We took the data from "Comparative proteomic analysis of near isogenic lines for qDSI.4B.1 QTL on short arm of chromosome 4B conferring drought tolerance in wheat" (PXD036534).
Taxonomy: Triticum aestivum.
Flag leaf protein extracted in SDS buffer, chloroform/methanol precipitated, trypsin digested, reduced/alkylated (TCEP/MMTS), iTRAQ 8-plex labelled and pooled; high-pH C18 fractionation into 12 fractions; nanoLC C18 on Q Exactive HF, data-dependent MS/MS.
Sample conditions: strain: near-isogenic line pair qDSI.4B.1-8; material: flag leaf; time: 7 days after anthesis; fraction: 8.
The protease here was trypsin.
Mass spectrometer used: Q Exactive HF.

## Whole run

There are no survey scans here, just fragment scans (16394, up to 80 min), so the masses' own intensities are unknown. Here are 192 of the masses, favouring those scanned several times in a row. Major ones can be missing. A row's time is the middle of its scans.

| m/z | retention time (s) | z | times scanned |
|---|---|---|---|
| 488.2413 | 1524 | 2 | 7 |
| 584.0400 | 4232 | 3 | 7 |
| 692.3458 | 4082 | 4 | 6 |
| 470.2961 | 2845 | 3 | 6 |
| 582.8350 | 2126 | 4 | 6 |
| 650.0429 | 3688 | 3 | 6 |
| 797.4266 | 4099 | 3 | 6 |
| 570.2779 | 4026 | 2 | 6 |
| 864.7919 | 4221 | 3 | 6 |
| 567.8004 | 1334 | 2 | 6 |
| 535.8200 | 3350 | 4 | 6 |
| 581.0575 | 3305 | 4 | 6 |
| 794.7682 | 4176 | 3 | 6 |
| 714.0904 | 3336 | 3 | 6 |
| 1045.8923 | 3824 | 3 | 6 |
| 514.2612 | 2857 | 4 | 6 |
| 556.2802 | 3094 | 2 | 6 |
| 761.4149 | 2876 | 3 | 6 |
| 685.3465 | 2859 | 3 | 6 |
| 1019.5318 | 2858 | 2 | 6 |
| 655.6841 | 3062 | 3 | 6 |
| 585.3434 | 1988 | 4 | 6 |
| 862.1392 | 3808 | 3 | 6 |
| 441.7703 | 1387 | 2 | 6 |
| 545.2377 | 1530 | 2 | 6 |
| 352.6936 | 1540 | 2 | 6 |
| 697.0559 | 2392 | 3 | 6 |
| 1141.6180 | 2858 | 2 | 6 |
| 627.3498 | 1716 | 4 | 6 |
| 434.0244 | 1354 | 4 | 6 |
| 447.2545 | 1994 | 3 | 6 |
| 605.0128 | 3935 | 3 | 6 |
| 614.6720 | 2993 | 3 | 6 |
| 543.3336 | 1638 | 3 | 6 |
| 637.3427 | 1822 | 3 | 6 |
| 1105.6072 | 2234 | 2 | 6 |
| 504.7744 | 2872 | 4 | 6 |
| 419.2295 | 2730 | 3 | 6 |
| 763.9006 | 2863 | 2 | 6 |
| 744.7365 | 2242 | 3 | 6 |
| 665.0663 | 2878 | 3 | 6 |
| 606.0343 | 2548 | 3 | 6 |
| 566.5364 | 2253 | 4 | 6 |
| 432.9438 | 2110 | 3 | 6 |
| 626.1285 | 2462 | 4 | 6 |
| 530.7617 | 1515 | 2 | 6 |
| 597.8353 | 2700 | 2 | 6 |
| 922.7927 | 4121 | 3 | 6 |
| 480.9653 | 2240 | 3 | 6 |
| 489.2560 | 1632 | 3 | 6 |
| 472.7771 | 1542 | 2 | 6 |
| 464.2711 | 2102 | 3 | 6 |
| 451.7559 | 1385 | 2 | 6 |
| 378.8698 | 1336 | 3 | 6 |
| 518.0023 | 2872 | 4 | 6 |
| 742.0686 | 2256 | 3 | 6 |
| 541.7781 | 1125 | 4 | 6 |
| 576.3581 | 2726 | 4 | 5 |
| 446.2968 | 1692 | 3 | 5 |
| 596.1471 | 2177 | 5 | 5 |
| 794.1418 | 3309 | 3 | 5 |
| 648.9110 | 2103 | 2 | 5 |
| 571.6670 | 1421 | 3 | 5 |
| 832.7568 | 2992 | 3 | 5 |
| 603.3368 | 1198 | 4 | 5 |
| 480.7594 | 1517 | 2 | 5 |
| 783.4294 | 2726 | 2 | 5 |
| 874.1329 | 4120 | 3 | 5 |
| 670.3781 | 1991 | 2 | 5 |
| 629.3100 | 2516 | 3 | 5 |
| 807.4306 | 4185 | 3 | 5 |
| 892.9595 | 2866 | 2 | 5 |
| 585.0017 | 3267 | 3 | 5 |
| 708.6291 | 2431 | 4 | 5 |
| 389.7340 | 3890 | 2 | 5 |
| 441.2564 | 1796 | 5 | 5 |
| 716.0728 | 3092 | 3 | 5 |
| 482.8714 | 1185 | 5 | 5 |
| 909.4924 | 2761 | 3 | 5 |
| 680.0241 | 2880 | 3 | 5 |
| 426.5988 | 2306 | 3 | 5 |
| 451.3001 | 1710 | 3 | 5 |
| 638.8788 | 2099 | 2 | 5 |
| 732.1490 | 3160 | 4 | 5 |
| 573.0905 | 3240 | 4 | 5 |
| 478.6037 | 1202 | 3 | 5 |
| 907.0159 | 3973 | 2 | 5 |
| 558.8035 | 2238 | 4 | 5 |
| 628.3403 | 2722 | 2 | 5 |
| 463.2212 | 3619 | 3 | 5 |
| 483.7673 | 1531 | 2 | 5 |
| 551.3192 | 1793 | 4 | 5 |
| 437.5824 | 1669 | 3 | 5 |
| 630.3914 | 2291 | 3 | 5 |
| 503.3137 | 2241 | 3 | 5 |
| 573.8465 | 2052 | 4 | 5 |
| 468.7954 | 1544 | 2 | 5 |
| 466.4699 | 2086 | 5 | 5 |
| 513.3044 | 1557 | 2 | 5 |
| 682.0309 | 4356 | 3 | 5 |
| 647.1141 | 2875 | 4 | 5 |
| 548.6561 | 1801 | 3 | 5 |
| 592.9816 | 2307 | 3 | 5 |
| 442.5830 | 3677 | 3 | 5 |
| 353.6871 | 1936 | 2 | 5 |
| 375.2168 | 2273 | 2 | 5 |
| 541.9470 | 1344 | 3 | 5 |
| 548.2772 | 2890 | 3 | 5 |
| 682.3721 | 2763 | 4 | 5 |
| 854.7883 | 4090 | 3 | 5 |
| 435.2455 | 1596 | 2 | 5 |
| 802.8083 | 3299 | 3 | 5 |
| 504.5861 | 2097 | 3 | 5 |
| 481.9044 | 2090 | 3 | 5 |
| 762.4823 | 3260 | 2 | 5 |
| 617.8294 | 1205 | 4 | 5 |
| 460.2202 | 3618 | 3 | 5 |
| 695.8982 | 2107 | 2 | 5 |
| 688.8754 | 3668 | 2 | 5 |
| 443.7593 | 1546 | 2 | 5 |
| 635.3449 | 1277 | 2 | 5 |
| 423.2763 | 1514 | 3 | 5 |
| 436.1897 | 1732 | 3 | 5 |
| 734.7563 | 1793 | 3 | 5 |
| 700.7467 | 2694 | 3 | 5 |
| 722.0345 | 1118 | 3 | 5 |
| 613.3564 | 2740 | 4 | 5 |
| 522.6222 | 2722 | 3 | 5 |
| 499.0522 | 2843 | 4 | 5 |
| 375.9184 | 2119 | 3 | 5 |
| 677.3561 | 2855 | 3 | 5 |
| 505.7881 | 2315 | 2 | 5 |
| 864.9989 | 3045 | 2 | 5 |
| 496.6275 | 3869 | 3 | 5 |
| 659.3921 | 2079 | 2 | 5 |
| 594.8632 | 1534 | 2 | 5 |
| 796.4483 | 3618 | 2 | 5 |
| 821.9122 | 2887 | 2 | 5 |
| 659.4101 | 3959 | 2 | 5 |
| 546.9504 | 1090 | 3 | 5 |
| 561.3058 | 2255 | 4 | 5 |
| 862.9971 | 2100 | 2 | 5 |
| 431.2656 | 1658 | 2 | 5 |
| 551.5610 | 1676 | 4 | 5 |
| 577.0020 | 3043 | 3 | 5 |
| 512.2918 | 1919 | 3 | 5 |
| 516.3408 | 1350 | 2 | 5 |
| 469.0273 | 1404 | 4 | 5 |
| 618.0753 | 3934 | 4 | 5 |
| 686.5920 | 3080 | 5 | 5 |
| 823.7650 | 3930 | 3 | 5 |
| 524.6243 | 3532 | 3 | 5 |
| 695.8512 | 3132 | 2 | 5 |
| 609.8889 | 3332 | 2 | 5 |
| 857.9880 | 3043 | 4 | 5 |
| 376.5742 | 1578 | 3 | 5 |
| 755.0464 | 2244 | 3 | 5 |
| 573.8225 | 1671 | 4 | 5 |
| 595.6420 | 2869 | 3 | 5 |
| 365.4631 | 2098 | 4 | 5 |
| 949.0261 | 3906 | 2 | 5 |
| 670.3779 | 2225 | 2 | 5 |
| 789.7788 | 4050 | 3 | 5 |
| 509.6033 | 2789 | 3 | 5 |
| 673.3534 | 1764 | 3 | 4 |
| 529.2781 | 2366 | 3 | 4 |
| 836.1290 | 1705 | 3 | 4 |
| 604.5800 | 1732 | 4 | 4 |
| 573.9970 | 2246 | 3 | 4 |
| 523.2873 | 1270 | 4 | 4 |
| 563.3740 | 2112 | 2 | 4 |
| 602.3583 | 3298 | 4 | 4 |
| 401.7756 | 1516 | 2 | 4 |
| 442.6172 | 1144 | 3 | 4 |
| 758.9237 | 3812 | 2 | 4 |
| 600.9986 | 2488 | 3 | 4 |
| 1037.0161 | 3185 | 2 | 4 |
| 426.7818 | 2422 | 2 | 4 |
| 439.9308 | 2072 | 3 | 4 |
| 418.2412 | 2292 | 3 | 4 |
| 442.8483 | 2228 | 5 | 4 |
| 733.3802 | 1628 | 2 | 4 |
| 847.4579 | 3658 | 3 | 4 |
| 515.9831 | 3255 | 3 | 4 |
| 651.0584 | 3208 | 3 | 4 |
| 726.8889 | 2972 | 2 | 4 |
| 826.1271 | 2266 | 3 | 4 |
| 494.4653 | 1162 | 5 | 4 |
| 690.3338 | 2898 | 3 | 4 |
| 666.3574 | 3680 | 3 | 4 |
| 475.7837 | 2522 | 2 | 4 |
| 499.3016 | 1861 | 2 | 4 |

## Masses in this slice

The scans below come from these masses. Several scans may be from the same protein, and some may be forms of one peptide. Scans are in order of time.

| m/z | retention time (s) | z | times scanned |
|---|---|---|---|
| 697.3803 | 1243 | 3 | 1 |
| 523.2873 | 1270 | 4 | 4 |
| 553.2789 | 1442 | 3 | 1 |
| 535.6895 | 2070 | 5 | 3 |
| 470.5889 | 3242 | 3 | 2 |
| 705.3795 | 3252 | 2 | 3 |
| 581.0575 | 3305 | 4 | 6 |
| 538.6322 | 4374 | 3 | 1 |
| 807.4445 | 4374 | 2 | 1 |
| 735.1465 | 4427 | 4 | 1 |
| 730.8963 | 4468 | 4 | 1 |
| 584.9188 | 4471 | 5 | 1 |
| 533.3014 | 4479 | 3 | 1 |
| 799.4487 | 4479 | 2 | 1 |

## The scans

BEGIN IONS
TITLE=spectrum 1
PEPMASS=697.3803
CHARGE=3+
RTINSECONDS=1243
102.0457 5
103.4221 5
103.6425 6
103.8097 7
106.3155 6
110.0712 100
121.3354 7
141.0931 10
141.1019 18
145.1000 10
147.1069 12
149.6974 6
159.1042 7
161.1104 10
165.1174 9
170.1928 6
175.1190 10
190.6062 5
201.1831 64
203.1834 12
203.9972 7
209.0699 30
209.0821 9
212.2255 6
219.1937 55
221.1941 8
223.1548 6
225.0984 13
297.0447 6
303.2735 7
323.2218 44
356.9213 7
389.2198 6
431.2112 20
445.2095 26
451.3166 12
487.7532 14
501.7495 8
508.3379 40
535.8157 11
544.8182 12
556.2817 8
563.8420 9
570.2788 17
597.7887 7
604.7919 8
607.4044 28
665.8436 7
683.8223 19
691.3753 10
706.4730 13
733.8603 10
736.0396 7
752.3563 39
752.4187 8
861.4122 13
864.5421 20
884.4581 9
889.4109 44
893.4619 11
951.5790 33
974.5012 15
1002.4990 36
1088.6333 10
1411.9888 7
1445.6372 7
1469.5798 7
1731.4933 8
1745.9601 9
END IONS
Assignments: 451.3166 -> y(1), 508.3379 -> y(2), 607.4044 -> y(3), 706.4730 -> y(4), 864.5421 -> y(6), 951.5790 -> y(7), 1088.6333 -> y(8), 544.8182 -> y(8)^2, 752.3563 -> b(5), 889.4109 -> b(6), 445.2095 -> b(6)^2, 1002.4990 -> b(7), 501.7495 -> b(7)^2, 570.2788 -> b(8)^2, 535.8157 -> y(8)-H2O^2, 604.7919 -> b(9)-H2O^2, 683.8223 -> b(11)-H2O^2, 861.4122 -> a(6), 974.5012 -> a(7), 691.3753 -> precursor-H2O^3, 225.0984 -> internal HS, 110.0712 -> immonium H
Putative peptide: (itraq8)-MSGGDHIHSGTVVGK(itraq8) 99%
From: Ribulose bisphosphate carboxylase large chain (rbcL, P11383)

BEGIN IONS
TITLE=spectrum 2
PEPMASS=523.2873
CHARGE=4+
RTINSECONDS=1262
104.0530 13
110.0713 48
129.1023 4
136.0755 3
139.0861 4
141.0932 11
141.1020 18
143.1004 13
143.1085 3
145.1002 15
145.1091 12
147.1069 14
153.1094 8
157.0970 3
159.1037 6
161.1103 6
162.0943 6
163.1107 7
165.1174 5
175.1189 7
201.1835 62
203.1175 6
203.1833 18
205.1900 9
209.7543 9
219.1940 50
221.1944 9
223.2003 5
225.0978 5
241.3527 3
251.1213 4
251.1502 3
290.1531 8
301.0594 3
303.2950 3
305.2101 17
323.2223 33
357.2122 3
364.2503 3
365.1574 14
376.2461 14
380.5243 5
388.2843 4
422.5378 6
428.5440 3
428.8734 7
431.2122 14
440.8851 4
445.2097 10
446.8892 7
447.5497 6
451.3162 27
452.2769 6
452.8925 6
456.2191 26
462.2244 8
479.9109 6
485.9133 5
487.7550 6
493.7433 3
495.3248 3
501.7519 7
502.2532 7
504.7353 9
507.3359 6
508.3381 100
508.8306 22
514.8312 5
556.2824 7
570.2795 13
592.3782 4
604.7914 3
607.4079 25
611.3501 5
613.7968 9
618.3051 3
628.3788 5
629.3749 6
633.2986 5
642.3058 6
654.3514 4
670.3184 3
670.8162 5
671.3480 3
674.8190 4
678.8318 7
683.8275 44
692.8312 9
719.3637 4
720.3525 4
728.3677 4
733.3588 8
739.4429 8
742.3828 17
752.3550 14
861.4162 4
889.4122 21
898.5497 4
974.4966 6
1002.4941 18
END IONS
The same neutral mass as scan 1, at another charge and at about the same time. The peaks in common include scan 1's b(6), b(6)^2, b(7), b(7)^2, b(8)^2, y(1), y(2) and y(3).
Assignments: 451.3162 -> y(1), 508.3381 -> y(2), 607.4079 -> y(3), 752.3550 -> b(5), 889.4122 -> b(6), 445.2097 -> b(6)^2, 1002.4941 -> b(7), 501.7519 -> b(7)^2, 570.2795 -> b(8)^2, 380.5243 -> b(8)^3, 613.7968 -> b(9)^2, 642.3058 -> b(10)^2, 428.5440 -> b(10)^3, 692.8312 -> b(11)^2, 462.2244 -> b(11)^3, 604.7914 -> b(9)-H2O^2, 633.2986 -> b(10)-H2O^2, 683.8275 -> b(11)-H2O^2, 733.3588 -> b(12)-H2O^2, 861.4162 -> a(6), 974.4966 -> a(7), 357.2122 -> internal GTVV, 104.0530 -> immonium M, 110.0713 -> immonium H, 305.2101 -> cleaved tag, 502.2532 -> b(7)^2 iso1
Putative peptide: (itraq8)-MSGGDHIHSGTVVGK(itraq8) 99%
From: Ribulose bisphosphate carboxylase large chain (rbcL, P11383)

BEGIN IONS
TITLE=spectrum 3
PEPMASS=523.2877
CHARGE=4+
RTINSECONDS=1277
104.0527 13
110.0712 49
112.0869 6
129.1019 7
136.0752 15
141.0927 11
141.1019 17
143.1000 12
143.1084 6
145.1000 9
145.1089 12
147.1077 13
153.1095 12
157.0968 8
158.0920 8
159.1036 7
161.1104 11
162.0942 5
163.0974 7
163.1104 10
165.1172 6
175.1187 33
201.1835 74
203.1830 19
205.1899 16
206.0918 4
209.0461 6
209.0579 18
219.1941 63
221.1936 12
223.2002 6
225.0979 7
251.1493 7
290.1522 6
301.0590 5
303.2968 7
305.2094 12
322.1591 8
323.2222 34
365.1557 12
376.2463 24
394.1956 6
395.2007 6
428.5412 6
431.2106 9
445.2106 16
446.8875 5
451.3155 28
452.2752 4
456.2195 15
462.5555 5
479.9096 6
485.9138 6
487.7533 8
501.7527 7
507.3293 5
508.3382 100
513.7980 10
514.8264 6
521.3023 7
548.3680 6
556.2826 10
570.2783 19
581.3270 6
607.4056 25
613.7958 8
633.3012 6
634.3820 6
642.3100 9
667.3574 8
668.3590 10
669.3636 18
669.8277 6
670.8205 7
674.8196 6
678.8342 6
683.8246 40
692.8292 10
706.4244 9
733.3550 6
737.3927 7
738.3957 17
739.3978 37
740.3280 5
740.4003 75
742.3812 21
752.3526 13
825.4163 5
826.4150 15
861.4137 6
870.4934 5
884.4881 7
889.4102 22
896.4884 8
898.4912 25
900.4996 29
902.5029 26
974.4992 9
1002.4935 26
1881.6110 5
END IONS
Same precursor as scan 2 and at about the same time. Recurring here: that scan's b(8)^2, b(9)^2, b(10)^2, b(10)^3, b(11)^2, y(1), y(2) and y(3).
Assignments: 451.3155 -> y(1), 508.3382 -> y(2), 607.4056 -> y(3), 752.3526 -> b(5), 889.4102 -> b(6), 445.2106 -> b(6)^2, 1002.4935 -> b(7), 501.7527 -> b(7)^2, 570.2783 -> b(8)^2, 613.7958 -> b(9)^2, 642.3100 -> b(10)^2, 428.5412 -> b(10)^3, 692.8292 -> b(11)^2, 633.3012 -> b(10)-H2O^2, 683.8246 -> b(11)-H2O^2, 733.3550 -> b(12)-H2O^2, 861.4137 -> a(6), 974.4992 -> a(7), 395.2007 -> internal IHSG, 104.0527 -> immonium M, 110.0712 -> immonium H, 305.2094 -> cleaved tag
Putative peptide: (itraq8)-MSGGDHIHSGTVVGK(itraq8) 99%
From: Ribulose bisphosphate carboxylase large chain (rbcL, P11383)

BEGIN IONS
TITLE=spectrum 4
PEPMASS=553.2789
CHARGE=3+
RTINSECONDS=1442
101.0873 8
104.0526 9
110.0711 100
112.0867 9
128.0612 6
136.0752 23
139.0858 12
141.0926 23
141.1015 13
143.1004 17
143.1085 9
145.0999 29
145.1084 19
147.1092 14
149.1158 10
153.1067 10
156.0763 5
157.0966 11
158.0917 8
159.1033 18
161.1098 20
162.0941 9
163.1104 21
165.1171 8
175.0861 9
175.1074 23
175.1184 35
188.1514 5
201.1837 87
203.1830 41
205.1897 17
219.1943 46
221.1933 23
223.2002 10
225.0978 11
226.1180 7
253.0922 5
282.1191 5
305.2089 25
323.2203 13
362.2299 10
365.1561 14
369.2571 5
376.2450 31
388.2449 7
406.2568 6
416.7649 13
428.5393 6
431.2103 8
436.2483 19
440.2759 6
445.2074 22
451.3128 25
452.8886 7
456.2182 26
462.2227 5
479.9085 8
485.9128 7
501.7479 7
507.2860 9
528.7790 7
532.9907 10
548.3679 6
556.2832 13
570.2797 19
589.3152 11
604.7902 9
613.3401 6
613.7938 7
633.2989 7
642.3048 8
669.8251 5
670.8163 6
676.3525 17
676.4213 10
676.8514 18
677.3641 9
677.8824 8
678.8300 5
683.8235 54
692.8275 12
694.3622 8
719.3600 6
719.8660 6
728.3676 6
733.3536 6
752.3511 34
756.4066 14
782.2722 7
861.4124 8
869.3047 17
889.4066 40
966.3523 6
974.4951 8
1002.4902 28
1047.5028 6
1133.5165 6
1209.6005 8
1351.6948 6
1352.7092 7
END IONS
Against scan 1, the neutral mass is about 432.30 Da lighter. Recurring here: scan 1's b(5), b(6), b(6)^2, b(7), b(7)^2 and b(8)^2.
Assignments: 175.1074 -> y(2), 436.2483 -> b(1), 752.3511 -> b(5), 889.4066 -> b(6), 445.2074 -> b(6)^2, 1002.4902 -> b(7), 501.7479 -> b(7)^2, 570.2797 -> b(8)^2, 613.7938 -> b(9)^2, 642.3048 -> b(10)^2, 692.8275 -> b(11)^2, 157.0966 -> y(2)-H2O, 604.7902 -> b(9)-H2O^2, 633.2989 -> b(10)-H2O^2, 683.8235 -> b(11)-H2O^2, 733.3536 -> b(12)-H2O^2, 861.4124 -> a(6), 974.4951 -> a(7), 282.1191 -> internal HSG, 104.0526 -> immonium M, 110.0711 -> immonium H, 305.2089 -> cleaved tag
Putative peptide: (itraq8)-MSGGDHIHSGTVVG 99%
From: Ribulose bisphosphate carboxylase large chain (rbcL, P11383)

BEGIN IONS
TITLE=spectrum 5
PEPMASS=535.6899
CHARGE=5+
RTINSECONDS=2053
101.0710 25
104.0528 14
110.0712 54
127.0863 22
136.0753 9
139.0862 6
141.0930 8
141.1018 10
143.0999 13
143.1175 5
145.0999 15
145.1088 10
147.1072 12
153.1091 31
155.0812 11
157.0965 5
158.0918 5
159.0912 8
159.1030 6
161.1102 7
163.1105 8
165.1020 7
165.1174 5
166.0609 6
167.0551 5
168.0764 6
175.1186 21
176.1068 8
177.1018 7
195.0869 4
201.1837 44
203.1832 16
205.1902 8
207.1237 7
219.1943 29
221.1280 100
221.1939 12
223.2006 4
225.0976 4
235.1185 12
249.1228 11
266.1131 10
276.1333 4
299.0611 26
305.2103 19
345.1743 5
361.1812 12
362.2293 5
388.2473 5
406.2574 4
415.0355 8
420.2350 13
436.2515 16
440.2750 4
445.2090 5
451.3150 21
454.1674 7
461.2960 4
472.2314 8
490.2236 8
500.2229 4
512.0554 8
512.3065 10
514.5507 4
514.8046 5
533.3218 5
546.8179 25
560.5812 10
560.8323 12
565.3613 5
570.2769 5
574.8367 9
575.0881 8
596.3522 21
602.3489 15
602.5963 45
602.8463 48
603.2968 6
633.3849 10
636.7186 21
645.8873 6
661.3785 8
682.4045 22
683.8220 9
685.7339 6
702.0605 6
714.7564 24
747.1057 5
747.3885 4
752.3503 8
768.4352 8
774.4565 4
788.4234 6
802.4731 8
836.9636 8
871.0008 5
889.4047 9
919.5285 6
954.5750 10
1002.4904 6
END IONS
Compared with scan 3, this peptide measures about 584.29 Da heavier. Shared peaks include scan 3's b(5), b(6), b(6)^2, b(7) and b(8)^2.
Assignments: 175.1186 -> y(1), 361.1812 -> y(3), 490.2236 -> y(4), 546.8179 -> y(7)^2, 596.3522 -> y(8)^2, 645.8873 -> y(9)^2, 768.4352 -> y(12)^2, 836.9636 -> y(13)^2, 436.2515 -> b(1), 752.3503 -> b(5), 889.4047 -> b(6), 445.2090 -> b(6)^2, 1002.4904 -> b(7), 570.2769 -> b(8)^2, 158.0918 -> y(1)-NH3, 683.8220 -> b(11)-H2O^2, 104.0528 -> immonium M, 110.0712 -> immonium H, 305.2103 -> cleaved tag
Putative peptide: (itraq8)-MSGGDHIHSGTVVGK(itraq8)LEGER 99%
From: Ribulose bisphosphate carboxylase large chain (rbcL, P11383)

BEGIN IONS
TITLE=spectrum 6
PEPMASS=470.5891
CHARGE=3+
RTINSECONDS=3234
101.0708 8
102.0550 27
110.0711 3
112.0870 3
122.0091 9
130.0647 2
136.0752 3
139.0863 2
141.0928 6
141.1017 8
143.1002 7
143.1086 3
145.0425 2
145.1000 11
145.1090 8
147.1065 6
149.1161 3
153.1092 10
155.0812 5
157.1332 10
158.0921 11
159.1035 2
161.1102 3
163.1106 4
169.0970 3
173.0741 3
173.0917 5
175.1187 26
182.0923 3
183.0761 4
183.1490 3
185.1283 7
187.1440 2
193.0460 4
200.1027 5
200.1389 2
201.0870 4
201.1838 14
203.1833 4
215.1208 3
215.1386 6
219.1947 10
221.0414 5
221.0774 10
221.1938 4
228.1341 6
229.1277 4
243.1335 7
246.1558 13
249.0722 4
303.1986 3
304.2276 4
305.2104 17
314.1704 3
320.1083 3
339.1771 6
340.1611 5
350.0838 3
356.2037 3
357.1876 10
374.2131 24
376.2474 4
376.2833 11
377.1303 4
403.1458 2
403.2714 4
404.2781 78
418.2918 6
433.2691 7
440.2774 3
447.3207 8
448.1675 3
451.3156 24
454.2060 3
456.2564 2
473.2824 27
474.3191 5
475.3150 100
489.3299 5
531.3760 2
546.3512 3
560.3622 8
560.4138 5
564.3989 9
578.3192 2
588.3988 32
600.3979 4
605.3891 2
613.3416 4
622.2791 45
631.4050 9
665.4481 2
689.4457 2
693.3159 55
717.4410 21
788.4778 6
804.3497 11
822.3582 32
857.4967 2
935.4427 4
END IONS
Assignments: 175.1187 -> y(1), 246.1558 -> y(2), 374.2131 -> y(3), 473.2824 -> y(4), 622.2791 -> y(5), 693.3159 -> y(6), 822.3582 -> y(7), 935.4427 -> y(8), 404.2781 -> b(1), 475.3150 -> b(2), 588.3988 -> b(3), 717.4410 -> b(4), 788.4778 -> b(5), 158.0921 -> y(1)-NH3, 229.1277 -> y(2)-NH3, 356.2037 -> y(3)-H2O, 357.1876 -> y(3)-NH3, 456.2564 -> y(4)-NH3, 804.3497 -> y(7)-H2O, 376.2833 -> a(1), 447.3207 -> a(2), 689.4457 -> a(4), 157.1332 -> internal AL-CO, 173.0917 -> internal EA-CO, 183.0761 -> internal EA-H2O, 185.1283 -> internal AL, 193.0460 -> internal AC(mmts)-CO, 200.1027 -> internal QA, 200.1389 -> internal VQ-CO, 201.0870 -> internal EA, 215.1386 -> internal LE-CO, 221.0414 -> internal AC(mmts), 221.0774 -> internal C(mmts)V-CO, 228.1341 -> internal VQ, 243.1335 -> internal LE, 249.0722 -> internal C(mmts)V, 314.1704 -> internal ALE, 320.1083 -> internal AC(mmts)V, 350.0838 -> internal EAC(mmts), 377.1303 -> internal C(mmts)VQ, 448.1675 -> internal AC(mmts)VQ, 101.0708 -> immonium Q, 102.0550 -> immonium E, 112.0870 -> immonium R-NH3, 305.2104 -> cleaved tag
Putative peptide: (itraq8)-VALEAC(mmts)VQAR 99%
From: Ribulose bisphosphate carboxylase large chain (rbcL, P11383)

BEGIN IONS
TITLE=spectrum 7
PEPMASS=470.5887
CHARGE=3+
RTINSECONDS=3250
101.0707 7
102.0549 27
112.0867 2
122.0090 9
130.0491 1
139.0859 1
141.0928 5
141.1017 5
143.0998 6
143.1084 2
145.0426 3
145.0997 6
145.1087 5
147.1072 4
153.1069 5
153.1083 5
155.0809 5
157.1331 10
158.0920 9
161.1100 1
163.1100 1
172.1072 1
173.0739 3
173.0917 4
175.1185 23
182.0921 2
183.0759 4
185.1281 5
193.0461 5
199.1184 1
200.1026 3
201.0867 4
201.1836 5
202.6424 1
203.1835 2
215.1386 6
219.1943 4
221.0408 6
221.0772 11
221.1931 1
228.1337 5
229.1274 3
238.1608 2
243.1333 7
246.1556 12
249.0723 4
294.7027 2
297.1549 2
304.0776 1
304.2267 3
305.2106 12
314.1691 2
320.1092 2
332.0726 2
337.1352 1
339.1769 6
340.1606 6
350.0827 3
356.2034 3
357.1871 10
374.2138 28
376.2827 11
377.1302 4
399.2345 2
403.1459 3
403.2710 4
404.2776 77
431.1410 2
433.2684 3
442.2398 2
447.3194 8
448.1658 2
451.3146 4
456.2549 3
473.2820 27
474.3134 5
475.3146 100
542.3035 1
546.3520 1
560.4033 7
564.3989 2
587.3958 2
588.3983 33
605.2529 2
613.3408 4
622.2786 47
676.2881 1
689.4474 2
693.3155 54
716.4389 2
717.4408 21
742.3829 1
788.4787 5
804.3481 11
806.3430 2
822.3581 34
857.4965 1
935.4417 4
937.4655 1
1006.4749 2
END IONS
The same precursor as scan 6 and at about the same time. Recurring here: that scan's y(1), y(2), y(3), y(4), y(5), y(6), y(7) and y(8).
Assignments: 175.1185 -> y(1), 246.1556 -> y(2), 374.2138 -> y(3), 473.2820 -> y(4), 622.2786 -> y(5), 693.3155 -> y(6), 822.3581 -> y(7), 935.4417 -> y(8), 1006.4749 -> y(9), 404.2776 -> b(1), 475.3146 -> b(2), 588.3983 -> b(3), 717.4408 -> b(4), 788.4787 -> b(5), 158.0920 -> y(1)-NH3, 229.1274 -> y(2)-NH3, 356.2034 -> y(3)-H2O, 357.1871 -> y(3)-NH3, 456.2549 -> y(4)-NH3, 605.2529 -> y(5)-NH3, 676.2881 -> y(6)-NH3, 804.3481 -> y(7)-H2O, 376.2827 -> a(1), 447.3194 -> a(2), 560.4033 -> a(3), 689.4474 -> a(4), 157.1331 -> internal AL-CO, 172.1072 -> internal QA-CO, 173.0917 -> internal EA-CO, 183.0759 -> internal EA-H2O, 185.1281 -> internal AL, 193.0461 -> internal AC(mmts)-CO, 200.1026 -> internal QA, 201.0867 -> internal EA, 215.1386 -> internal LE-CO, 221.0408 -> internal AC(mmts), 221.0772 -> internal C(mmts)V-CO, 228.1337 -> internal VQ, 243.1333 -> internal LE, 249.0723 -> internal C(mmts)V, 314.1691 -> internal ALE, 320.1092 -> internal AC(mmts)V, 332.0726 -> internal EAC(mmts)-H2O, 350.0827 -> internal EAC(mmts), 377.1302 -> internal C(mmts)VQ, 448.1658 -> internal AC(mmts)VQ, 101.0707 -> immonium Q, 102.0549 -> immonium E, 112.0867 -> immonium R-NH3, 305.2106 -> cleaved tag
Putative peptide: (itraq8)-VALEAC(mmts)VQAR 99%
From: Ribulose bisphosphate carboxylase large chain (rbcL, P11383)

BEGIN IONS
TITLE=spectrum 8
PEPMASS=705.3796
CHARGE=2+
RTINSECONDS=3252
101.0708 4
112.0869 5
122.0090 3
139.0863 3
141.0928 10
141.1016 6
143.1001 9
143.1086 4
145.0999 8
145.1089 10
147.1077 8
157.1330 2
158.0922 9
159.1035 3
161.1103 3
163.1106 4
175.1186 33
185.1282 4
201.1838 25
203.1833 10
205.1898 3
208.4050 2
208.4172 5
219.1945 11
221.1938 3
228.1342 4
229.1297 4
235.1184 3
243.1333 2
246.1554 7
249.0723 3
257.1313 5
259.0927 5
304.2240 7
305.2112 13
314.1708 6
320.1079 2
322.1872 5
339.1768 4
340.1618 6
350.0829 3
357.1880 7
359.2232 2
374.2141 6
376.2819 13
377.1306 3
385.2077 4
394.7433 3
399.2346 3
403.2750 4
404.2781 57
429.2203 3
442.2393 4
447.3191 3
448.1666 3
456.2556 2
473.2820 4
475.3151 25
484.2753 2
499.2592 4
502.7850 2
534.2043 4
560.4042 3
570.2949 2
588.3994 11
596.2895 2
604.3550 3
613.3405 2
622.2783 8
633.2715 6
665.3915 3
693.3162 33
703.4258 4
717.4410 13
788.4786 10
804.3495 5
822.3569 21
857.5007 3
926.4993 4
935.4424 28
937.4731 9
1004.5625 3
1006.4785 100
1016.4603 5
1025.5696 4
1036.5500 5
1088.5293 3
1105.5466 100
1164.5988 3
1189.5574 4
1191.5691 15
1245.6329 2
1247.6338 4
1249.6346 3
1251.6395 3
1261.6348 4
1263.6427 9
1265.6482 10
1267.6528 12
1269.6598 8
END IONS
Same neutral mass as scan 7, at another charge and at about the same time. The peaks in common include scan 7's y(2), y(3), y(4), y(5), y(6), y(7), y(8) and y(9).
Assignments: 175.1186 -> y(1), 246.1554 -> y(2), 374.2141 -> y(3), 473.2820 -> y(4), 622.2783 -> y(5), 693.3162 -> y(6), 822.3569 -> y(7), 935.4424 -> y(8), 1006.4785 -> y(9), 404.2781 -> b(1), 475.3151 -> b(2), 588.3994 -> b(3), 717.4410 -> b(4), 788.4786 -> b(5), 937.4731 -> b(6), 1036.5500 -> b(7), 1164.5988 -> b(8), 158.0922 -> y(1)-NH3, 229.1297 -> y(2)-NH3, 357.1880 -> y(3)-NH3, 456.2556 -> y(4)-NH3, 804.3495 -> y(7)-H2O, 376.2819 -> a(1), 447.3191 -> a(2), 560.4042 -> a(3), 157.1330 -> internal AL-CO, 185.1282 -> internal AL, 228.1342 -> internal VQ, 243.1333 -> internal LE, 249.0723 -> internal C(mmts)V, 314.1708 -> internal ALE, 320.1079 -> internal AC(mmts)V, 350.0829 -> internal EAC(mmts), 377.1306 -> internal C(mmts)VQ, 385.2077 -> internal ALEA, 448.1666 -> internal AC(mmts)VQ, 101.0708 -> immonium Q, 112.0869 -> immonium R-NH3, 305.2112 -> cleaved tag
Putative peptide: (itraq8)-VALEAC(mmts)VQAR 99%
From: Ribulose bisphosphate carboxylase large chain (rbcL, P11383)

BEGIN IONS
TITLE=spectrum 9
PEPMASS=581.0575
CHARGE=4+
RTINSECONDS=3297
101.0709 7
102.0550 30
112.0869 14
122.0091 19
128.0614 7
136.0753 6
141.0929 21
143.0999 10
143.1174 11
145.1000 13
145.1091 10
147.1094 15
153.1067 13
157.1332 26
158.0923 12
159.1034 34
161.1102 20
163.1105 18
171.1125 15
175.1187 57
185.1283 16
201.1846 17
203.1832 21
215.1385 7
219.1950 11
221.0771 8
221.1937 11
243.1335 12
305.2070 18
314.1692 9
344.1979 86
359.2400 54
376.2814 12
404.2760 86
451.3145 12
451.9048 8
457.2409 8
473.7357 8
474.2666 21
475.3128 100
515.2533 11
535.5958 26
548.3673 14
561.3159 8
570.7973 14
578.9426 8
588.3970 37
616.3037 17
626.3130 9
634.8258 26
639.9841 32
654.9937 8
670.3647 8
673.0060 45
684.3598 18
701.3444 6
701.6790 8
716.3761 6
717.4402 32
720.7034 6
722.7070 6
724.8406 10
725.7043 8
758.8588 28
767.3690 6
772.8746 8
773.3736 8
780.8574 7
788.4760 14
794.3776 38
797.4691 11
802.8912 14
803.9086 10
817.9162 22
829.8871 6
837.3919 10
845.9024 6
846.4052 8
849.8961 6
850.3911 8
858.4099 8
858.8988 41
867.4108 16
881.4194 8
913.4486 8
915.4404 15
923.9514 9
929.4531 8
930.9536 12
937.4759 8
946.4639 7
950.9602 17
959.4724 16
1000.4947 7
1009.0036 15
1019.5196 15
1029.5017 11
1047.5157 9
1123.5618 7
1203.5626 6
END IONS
Relative to scan 6, this peptide measures about 911.46 Da heavier. Recurring here: that scan's b(1), b(2), b(3), b(4), b(5) and y(1).
Assignments: 175.1187 -> y(1), 359.2400 -> y(3), 474.2666 -> y(4), 344.1979 -> y(6)^2, 767.3690 -> y(13)^2, 802.8912 -> y(14)^2, 535.5958 -> y(14)^3, 867.4108 -> y(15)^2, 923.9514 -> y(16)^2, 616.3037 -> y(16)^3, 959.4724 -> y(17)^2, 639.9841 -> y(17)^3, 404.2760 -> b(1), 475.3128 -> b(2), 588.3970 -> b(3), 717.4402 -> b(4), 788.4760 -> b(5), 937.4759 -> b(6), 817.9162 -> b(12)^2, 654.9937 -> b(15)^3, 716.3761 -> b(17)^3, 158.0923 -> y(1)-NH3, 457.2409 -> y(4)-NH3, 670.3647 -> y(6)-NH3, 913.4486 -> y(8)-NH3, 570.7973 -> y(10)-NH3^2, 634.8258 -> y(11)-NH3^2, 684.3598 -> y(12)-NH3^2, 758.8588 -> y(13)-NH3^2, 794.3776 -> y(14)-NH3^2, 858.4099 -> y(15)-H2O^2, 858.8988 -> y(15)-NH3^2, 915.4404 -> y(16)-NH3^2, 950.9602 -> y(17)-NH3^2, 376.2814 -> a(1), 157.1332 -> internal AL-CO, 185.1283 -> internal AL, 215.1385 -> internal LE-CO, 243.1335 -> internal LE, 314.1692 -> internal ALE, 101.0709 -> immonium Q, 102.0550 -> immonium E, 112.0869 -> immonium R-NH3
Putative peptide: (itraq8)-VALEAC(mmts)VQARNEGRDLAR 99%
From: Ribulose bisphosphate carboxylase large chain (rbcL, P11383)

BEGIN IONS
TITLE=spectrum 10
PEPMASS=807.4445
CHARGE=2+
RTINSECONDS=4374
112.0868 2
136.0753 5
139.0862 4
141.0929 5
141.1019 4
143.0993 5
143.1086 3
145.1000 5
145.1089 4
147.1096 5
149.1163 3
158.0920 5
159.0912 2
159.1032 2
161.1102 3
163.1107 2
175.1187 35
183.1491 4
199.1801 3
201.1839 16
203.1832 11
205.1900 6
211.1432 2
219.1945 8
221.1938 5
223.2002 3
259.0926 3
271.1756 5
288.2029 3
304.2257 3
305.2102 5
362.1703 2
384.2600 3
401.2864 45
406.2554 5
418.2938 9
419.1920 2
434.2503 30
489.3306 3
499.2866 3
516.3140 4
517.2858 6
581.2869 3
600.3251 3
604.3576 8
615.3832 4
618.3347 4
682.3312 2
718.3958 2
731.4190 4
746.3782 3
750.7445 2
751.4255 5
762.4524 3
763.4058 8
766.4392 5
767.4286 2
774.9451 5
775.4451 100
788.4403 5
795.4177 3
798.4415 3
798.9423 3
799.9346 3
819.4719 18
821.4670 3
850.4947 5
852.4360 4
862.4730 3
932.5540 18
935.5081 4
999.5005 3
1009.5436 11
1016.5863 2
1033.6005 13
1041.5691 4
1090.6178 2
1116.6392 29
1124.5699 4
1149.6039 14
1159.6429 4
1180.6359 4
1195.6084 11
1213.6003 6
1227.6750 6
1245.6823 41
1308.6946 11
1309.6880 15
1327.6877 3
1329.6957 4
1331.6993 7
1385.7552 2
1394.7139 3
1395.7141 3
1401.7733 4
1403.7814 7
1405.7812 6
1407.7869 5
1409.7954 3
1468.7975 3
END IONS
Assignments: 175.1187 -> y(1), 288.2029 -> y(2), 401.2864 -> y(3), 516.3140 -> y(4), 615.3832 -> y(5), 762.4524 -> y(6), 819.4719 -> y(7), 932.5540 -> y(8), 1033.6005 -> y(9), 1180.6359 -> y(10), 434.2503 -> b(1), 581.2869 -> b(2), 682.3312 -> b(3), 795.4177 -> b(4), 852.4360 -> b(5), 999.5005 -> b(6), 1213.6003 -> b(8), 158.0920 -> y(1)-NH3, 271.1756 -> y(2)-NH3, 384.2600 -> y(3)-NH3, 499.2866 -> y(4)-NH3, 1016.5863 -> y(9)-NH3, 1116.6392 -> y(10)-CH4SO, 618.3347 -> b(3)-CH4SO, 731.4190 -> b(4)-CH4SO, 788.4403 -> b(5)-CH4SO, 935.5081 -> b(6)-CH4SO, 1149.6039 -> b(8)-CH4SO, 1195.6084 -> b(8)-H2O, 1308.6946 -> b(9)-H2O, 406.2554 -> a(1), 767.4286 -> a(4), 775.4451 -> precursor-CH4SO^2, 798.4415 -> precursor-H2O^2, 798.9423 -> precursor-NH3^2, 362.1703 -> internal M(ox)TL, 419.1920 -> internal M(ox)TLG, 112.0868 -> immonium R-NH3, 305.2102 -> cleaved tag, 1309.6880 -> b(9)-H2O iso1
Putative peptide: (itraq8)-EM(ox)TLGFVDLLR 99%
From: Ribulose bisphosphate carboxylase large chain (rbcL, P11383)

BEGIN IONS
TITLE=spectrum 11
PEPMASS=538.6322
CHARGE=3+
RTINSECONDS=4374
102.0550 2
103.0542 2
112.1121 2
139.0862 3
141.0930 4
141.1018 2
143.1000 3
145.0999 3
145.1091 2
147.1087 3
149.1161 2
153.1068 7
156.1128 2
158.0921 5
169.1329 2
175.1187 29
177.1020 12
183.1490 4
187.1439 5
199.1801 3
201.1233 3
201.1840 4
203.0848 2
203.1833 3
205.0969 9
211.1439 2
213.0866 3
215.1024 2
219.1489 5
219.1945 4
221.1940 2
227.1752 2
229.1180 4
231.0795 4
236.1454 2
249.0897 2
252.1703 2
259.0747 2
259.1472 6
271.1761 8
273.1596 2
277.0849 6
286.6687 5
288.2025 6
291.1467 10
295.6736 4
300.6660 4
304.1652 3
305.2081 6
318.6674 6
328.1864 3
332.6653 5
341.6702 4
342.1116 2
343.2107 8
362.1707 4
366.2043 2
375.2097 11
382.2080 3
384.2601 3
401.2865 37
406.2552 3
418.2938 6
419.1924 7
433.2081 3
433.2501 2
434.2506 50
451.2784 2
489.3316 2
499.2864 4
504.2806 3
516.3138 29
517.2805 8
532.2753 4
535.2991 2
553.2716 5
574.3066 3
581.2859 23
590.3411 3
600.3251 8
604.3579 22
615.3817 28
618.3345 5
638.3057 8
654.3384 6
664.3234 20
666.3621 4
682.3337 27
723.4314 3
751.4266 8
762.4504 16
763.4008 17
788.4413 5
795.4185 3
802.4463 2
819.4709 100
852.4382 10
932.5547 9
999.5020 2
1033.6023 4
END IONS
Same neutral mass as scan 10, at another charge and at about the same time. Shared peaks include scan 10's y(2), y(3), y(4), y(5), y(6), y(7), y(8) and y(9).
Assignments: 175.1187 -> y(1), 288.2025 -> y(2), 401.2865 -> y(3), 516.3138 -> y(4), 615.3817 -> y(5), 762.4504 -> y(6), 819.4709 -> y(7), 932.5547 -> y(8), 1033.6023 -> y(9), 434.2506 -> b(1), 581.2859 -> b(2), 682.3337 -> b(3), 795.4185 -> b(4), 852.4382 -> b(5), 999.5020 -> b(6), 158.0921 -> y(1)-NH3, 271.1761 -> y(2)-NH3, 384.2601 -> y(3)-NH3, 499.2864 -> y(4)-NH3, 802.4463 -> y(7)-NH3, 618.3345 -> b(3)-CH4SO, 664.3234 -> b(3)-H2O, 788.4413 -> b(5)-CH4SO, 406.2552 -> a(1), 654.3384 -> a(3), 177.1020 -> internal GF-CO, 199.1801 -> internal LL-CO, 201.1233 -> internal DL-CO, 205.0969 -> internal GF, 215.1024 -> internal VD, 227.1752 -> internal LL, 229.1180 -> internal DL, 231.0795 -> internal M(ox)T-H2O, 249.0897 -> internal M(ox)T, 304.1652 -> internal GFV, 328.1864 -> internal VDL, 362.1707 -> internal M(ox)TL, 419.1924 -> internal M(ox)TLG, 102.0550 -> immonium E
Putative peptide: (itraq8)-EM(ox)TLGFVDLLR 99%
From: Ribulose bisphosphate carboxylase large chain (rbcL, P11383)

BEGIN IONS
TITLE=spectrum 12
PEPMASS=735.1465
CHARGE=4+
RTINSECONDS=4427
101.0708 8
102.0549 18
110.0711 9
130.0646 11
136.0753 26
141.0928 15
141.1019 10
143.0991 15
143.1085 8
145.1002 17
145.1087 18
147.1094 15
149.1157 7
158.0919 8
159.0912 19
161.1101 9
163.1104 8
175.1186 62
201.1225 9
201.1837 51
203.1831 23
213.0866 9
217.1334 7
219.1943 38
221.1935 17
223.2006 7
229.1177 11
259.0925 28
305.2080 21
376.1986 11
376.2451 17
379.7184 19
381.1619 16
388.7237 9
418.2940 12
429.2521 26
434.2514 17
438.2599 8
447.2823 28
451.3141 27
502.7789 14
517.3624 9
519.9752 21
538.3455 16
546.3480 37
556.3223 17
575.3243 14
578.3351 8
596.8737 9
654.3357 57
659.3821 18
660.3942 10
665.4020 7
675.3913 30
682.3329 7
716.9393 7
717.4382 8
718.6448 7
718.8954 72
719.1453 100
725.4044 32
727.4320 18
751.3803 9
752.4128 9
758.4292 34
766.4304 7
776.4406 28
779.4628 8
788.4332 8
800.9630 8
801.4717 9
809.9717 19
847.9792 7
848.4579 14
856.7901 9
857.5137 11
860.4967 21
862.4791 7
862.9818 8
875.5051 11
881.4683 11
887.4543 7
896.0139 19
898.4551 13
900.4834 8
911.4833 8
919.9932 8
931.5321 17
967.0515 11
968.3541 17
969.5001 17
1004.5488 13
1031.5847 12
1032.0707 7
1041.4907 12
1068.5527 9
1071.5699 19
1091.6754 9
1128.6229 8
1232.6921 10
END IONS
Assignments: 175.1186 -> y(1), 556.3223 -> y(6)^2, 862.4791 -> y(11)^2, 575.3243 -> y(11)^3, 919.9932 -> y(12)^2, 1071.5699 -> y(15)^2, 752.4128 -> y(16)^3, 434.2514 -> b(1), 682.3329 -> b(3), 158.0919 -> y(1)-NH3, 911.4833 -> y(12)-NH3^2, 654.3357 -> a(3), 718.8954 -> precursor-CH4SO^4, 102.0549 -> immonium E, 305.2080 -> cleaved tag, 719.1453 -> precursor-CH4SO^4 iso1, 862.9818 -> y(11)^2 iso1
Putative peptide: (itraq8)-EM(ox)TLGFVDLLRDDFIEK(itraq8)DR at M+1 70%
From: Ribulose bisphosphate carboxylase large chain (rbcL, P11383), if the peptide is right

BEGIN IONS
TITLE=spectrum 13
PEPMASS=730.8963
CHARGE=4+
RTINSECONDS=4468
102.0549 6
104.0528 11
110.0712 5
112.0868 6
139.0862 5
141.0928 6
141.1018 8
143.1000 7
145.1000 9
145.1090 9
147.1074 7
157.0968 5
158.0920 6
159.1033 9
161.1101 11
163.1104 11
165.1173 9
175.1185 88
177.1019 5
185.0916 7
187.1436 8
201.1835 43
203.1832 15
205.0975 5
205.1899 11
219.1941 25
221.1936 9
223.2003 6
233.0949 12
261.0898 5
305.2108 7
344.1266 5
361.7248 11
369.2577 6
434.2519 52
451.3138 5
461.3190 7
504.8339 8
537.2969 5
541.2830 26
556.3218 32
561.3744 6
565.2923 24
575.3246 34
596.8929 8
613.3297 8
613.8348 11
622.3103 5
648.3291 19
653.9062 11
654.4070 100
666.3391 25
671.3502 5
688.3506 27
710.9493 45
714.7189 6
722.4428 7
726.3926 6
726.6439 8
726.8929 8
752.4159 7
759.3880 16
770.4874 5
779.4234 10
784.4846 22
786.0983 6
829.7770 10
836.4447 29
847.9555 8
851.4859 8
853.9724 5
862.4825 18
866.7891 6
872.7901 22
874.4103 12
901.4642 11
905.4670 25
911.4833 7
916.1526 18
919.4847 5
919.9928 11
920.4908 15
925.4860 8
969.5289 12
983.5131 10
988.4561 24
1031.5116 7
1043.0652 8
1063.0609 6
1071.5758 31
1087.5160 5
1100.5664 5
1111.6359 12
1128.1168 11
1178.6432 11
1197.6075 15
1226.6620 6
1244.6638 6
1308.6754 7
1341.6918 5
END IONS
Assignments: 175.1185 -> y(1), 722.4428 -> y(3), 361.7248 -> y(3)^2, 851.4859 -> y(4), 1111.6359 -> y(6), 556.3218 -> y(6)^2, 1226.6620 -> y(7), 613.8348 -> y(7)^2, 1341.6918 -> y(8), 671.3502 -> y(8)^2, 862.4825 -> y(11)^2, 575.3246 -> y(11)^3, 919.9928 -> y(12)^2, 969.5289 -> y(13)^2, 1043.0652 -> y(14)^2, 1071.5758 -> y(15)^2, 714.7189 -> y(15)^3, 1128.1168 -> y(16)^2, 752.4159 -> y(16)^3, 1178.6432 -> y(17)^2, 786.0983 -> y(17)^3, 829.7770 -> y(18)^3, 434.2519 -> b(1), 565.2923 -> b(2), 666.3391 -> b(3), 779.4234 -> b(4), 836.4447 -> b(5), 983.5131 -> b(6), 1197.6075 -> b(8), 847.9555 -> b(12)^2, 905.4670 -> b(13)^2, 916.1526 -> b(18)^3, 158.0920 -> y(1)-NH3, 853.9724 -> y(11)-NH3^2, 911.4833 -> y(12)-NH3^2, 1063.0609 -> y(15)-NH3^2, 648.3291 -> b(3)-H2O, 537.2969 -> a(2), 726.3926 -> precursor-H2O^4, 726.6439 -> precursor-NH3^4, 177.1019 -> internal GF-CO, 205.0975 -> internal GF, 233.0949 -> internal MT, 102.0549 -> immonium E, 104.0528 -> immonium M, 112.0868 -> immonium R-NH3, 305.2108 -> cleaved tag, 726.8929 -> precursor-NH3^4 iso1, 920.4908 -> y(12)^2 iso1
Putative peptide: (itraq8)-EMTLGFVDLLRDDFIEK(itraq8)DR 99%
From: Ribulose bisphosphate carboxylase large chain (rbcL, P11383)

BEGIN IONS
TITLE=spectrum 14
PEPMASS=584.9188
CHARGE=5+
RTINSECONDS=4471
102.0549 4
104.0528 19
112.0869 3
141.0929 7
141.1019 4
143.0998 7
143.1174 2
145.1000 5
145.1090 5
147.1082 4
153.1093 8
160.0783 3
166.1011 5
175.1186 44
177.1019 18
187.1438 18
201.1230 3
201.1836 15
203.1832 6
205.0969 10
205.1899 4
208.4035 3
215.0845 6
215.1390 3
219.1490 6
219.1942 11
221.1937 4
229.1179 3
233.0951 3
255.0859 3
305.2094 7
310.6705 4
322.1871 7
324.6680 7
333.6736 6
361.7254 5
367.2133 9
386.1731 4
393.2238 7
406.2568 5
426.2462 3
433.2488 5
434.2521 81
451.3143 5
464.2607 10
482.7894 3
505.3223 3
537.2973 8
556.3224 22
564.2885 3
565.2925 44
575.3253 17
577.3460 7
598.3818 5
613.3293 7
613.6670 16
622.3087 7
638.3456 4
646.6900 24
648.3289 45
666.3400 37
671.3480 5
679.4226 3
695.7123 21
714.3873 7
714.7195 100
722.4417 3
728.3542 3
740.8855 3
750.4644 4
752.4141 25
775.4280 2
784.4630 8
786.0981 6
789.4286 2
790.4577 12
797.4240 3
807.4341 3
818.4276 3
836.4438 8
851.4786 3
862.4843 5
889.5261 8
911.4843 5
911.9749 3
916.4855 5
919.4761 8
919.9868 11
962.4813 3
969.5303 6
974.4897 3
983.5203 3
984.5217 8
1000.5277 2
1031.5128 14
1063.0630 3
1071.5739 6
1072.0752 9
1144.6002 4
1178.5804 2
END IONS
The same neutral mass as scan 13, in a different charge state and at about the same time. Recurring here: that scan's y(11)^2, y(11)^3, y(12)^2, y(13)^2, y(15)^2, y(15)^3, y(16)^3 and y(17)^3.
Assignments: 175.1186 -> y(1), 722.4417 -> y(3), 361.7254 -> y(3)^2, 851.4786 -> y(4), 426.2462 -> y(4)^2, 482.7894 -> y(5)^2, 556.3224 -> y(6)^2, 671.3480 -> y(8)^2, 862.4843 -> y(11)^2, 575.3253 -> y(11)^3, 919.9868 -> y(12)^2, 613.6670 -> y(12)^3, 969.5303 -> y(13)^2, 646.6900 -> y(13)^3, 695.7123 -> y(14)^3, 1071.5739 -> y(15)^2, 714.7195 -> y(15)^3, 752.4141 -> y(16)^3, 786.0981 -> y(17)^3, 434.2521 -> b(1), 565.2925 -> b(2), 666.3400 -> b(3), 836.4438 -> b(5), 983.5203 -> b(6), 740.8855 -> y(9)-NH3^2, 797.4240 -> y(10)-NH3^2, 911.4843 -> y(12)-NH3^2, 1063.0630 -> y(15)-NH3^2, 648.3289 -> b(3)-H2O, 818.4276 -> b(5)-H2O, 406.2568 -> a(1), 537.2973 -> a(2), 638.3456 -> a(3), 177.1019 -> internal GF-CO, 187.1438 -> internal TL-CO, 201.1230 -> internal DL-CO, 205.0969 -> internal GF, 215.0845 -> internal MT-H2O, 215.1390 -> internal TL, 229.1179 -> internal DL, 233.0951 -> internal MT, 790.4577 -> internal IEK(itraq8)D, 102.0549 -> immonium E, 104.0528 -> immonium M, 112.0869 -> immonium R-NH3, 305.2094 -> cleaved tag, 1072.0752 -> y(15)^2 iso1
Putative peptide: (itraq8)-EMTLGFVDLLRDDFIEK(itraq8)DR 99%
From: Ribulose bisphosphate carboxylase large chain (rbcL, P11383)

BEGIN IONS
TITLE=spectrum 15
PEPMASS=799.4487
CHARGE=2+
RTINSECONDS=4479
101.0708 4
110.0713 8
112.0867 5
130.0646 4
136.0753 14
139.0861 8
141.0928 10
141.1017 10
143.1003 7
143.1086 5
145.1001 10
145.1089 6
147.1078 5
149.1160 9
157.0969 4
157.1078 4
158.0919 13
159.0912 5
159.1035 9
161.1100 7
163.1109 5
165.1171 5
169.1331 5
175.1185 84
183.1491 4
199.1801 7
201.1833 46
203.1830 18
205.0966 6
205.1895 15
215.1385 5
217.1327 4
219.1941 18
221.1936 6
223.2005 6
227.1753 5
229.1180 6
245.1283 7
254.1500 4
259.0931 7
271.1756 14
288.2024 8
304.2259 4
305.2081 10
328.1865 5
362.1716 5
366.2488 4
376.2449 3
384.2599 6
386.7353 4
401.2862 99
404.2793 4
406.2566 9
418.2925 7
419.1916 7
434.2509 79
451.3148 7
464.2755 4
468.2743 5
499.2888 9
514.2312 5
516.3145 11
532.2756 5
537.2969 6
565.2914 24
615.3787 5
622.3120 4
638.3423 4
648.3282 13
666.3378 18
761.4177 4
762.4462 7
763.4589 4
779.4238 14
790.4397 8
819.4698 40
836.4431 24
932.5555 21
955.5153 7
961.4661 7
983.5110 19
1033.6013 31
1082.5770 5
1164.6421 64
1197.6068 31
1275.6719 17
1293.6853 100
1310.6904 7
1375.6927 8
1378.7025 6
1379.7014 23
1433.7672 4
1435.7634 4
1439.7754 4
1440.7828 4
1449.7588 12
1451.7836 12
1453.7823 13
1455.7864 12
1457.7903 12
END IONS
Relative to scan 10, the neutral mass is about 15.99 Da lighter. The peaks in common include scan 10's y(2), y(3), y(4), y(5), y(6), y(7), y(8) and y(9). Shifted by that mass: that scan's b(2) to 565.2914, b(3) to 666.3378, b(4) to 779.4238, b(5) to 836.4431, b(6) to 983.5110.
Assignments: 175.1185 -> y(1), 288.2024 -> y(2), 401.2862 -> y(3), 516.3145 -> y(4), 615.3787 -> y(5), 762.4462 -> y(6), 819.4698 -> y(7), 932.5555 -> y(8), 1033.6013 -> y(9), 1164.6421 -> y(10), 434.2509 -> b(1), 565.2914 -> b(2), 666.3378 -> b(3), 779.4238 -> b(4), 836.4431 -> b(5), 983.5110 -> b(6), 1082.5770 -> b(7), 1197.6068 -> b(8), 1310.6904 -> b(9), 157.1078 -> y(1)-H2O, 158.0919 -> y(1)-NH3, 271.1756 -> y(2)-NH3, 384.2599 -> y(3)-NH3, 499.2888 -> y(4)-NH3, 648.3282 -> b(3)-H2O, 761.4177 -> b(4)-H2O, 406.2566 -> a(1), 537.2969 -> a(2), 638.3423 -> a(3), 955.5153 -> a(6), 790.4397 -> precursor-H2O^2, 199.1801 -> internal LL-CO, 205.0966 -> internal GF, 215.1385 -> internal TL, 227.1753 -> internal LL, 229.1180 -> internal DL, 328.1865 -> internal VDL, 362.1716 -> internal FVD, 419.1916 -> internal GFVD, 112.0867 -> immonium R-NH3
Putative peptide: (itraq8)-EMTLGFVDLLR 99%
From: Ribulose bisphosphate carboxylase large chain (rbcL, P11383)

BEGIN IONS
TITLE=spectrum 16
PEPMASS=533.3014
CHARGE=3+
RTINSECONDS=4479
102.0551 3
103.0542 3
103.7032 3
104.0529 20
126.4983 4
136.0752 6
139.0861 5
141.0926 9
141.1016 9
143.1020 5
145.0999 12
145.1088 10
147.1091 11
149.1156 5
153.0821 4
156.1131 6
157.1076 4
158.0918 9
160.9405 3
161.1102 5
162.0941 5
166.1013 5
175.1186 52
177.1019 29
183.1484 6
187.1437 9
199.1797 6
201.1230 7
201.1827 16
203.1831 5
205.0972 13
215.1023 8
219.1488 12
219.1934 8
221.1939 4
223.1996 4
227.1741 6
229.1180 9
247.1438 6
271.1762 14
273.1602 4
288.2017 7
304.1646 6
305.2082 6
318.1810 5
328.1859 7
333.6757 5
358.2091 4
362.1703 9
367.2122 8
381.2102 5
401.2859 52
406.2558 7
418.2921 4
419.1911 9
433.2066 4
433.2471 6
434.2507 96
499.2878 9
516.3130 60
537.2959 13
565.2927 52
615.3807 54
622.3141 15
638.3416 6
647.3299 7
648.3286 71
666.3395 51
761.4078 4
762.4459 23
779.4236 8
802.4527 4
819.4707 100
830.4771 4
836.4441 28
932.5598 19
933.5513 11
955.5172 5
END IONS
The same neutral mass as scan 15, at another charge and at about the same time. The peaks in common include that scan's y(1), y(2), y(3), y(4), y(5), y(6), y(7) and y(8).
Assignments: 175.1186 -> y(1), 288.2017 -> y(2), 401.2859 -> y(3), 516.3130 -> y(4), 615.3807 -> y(5), 762.4459 -> y(6), 819.4707 -> y(7), 932.5598 -> y(8), 434.2507 -> b(1), 565.2927 -> b(2), 666.3395 -> b(3), 779.4236 -> b(4), 836.4441 -> b(5), 157.1076 -> y(1)-H2O, 158.0918 -> y(1)-NH3, 271.1762 -> y(2)-NH3, 499.2878 -> y(4)-NH3, 648.3286 -> b(3)-H2O, 761.4078 -> b(4)-H2O, 406.2558 -> a(1), 537.2959 -> a(2), 638.3416 -> a(3), 177.1019 -> internal GF-CO, 199.1797 -> internal LL-CO, 201.1230 -> internal DL-CO, 205.0972 -> internal GF, 215.1023 -> internal VD, 219.1488 -> internal FV-CO, 227.1741 -> internal LL, 229.1180 -> internal DL, 247.1438 -> internal FV, 304.1646 -> internal GFV, 318.1810 -> internal LGF, 328.1859 -> internal VDL, 362.1703 -> internal FVD, 419.1911 -> internal GFVD, 102.0551 -> immonium E, 104.0529 -> immonium M
Putative peptide: (itraq8)-EMTLGFVDLLR 99%
From: Ribulose bisphosphate carboxylase large chain (rbcL, P11383)

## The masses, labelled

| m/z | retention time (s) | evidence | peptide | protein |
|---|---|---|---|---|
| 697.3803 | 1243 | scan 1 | (itraq8)-MSGGDHIHSGTVVGK(itraq8) | rbcL |
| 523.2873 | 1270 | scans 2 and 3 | (itraq8)-MSGGDHIHSGTVVGK(itraq8) | rbcL |
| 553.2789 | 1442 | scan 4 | (itraq8)-MSGGDHIHSGTVVG | rbcL |
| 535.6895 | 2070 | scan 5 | (itraq8)-MSGGDHIHSGTVVGK(itraq8)LEGER | rbcL |
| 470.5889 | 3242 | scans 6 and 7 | (itraq8)-VALEAC(mmts)VQAR | rbcL |
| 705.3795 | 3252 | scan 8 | (itraq8)-VALEAC(mmts)VQAR | rbcL |
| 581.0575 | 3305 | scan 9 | (itraq8)-VALEAC(mmts)VQARNEGRDLAR | rbcL |
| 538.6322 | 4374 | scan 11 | (itraq8)-EM(ox)TLGFVDLLR | rbcL |
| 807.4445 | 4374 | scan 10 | (itraq8)-EM(ox)TLGFVDLLR | rbcL |
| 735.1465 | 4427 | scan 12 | (itraq8)-EM(ox)TLGFVDLLRDDFIEK(itraq8)DR at M+1 (uncertain) | rbcL, if the peptide is right |
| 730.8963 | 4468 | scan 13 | (itraq8)-EMTLGFVDLLRDDFIEK(itraq8)DR | rbcL |
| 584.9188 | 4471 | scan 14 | (itraq8)-EMTLGFVDLLRDDFIEK(itraq8)DR | rbcL |
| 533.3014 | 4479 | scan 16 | (itraq8)-EMTLGFVDLLR | rbcL |
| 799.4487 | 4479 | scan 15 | (itraq8)-EMTLGFVDLLR | rbcL |

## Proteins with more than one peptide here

- Scans 1, 2, 3, 4, 5, 6, 7, 8, 9, 10, 11, 13, 14, 15 and 16: 7 peptides of Ribulose bisphosphate carboxylase large chain (rbcL, P11383). These scans cover residues 320-358 and 422-439 of its 477 residues. Scan 12 may belong here too.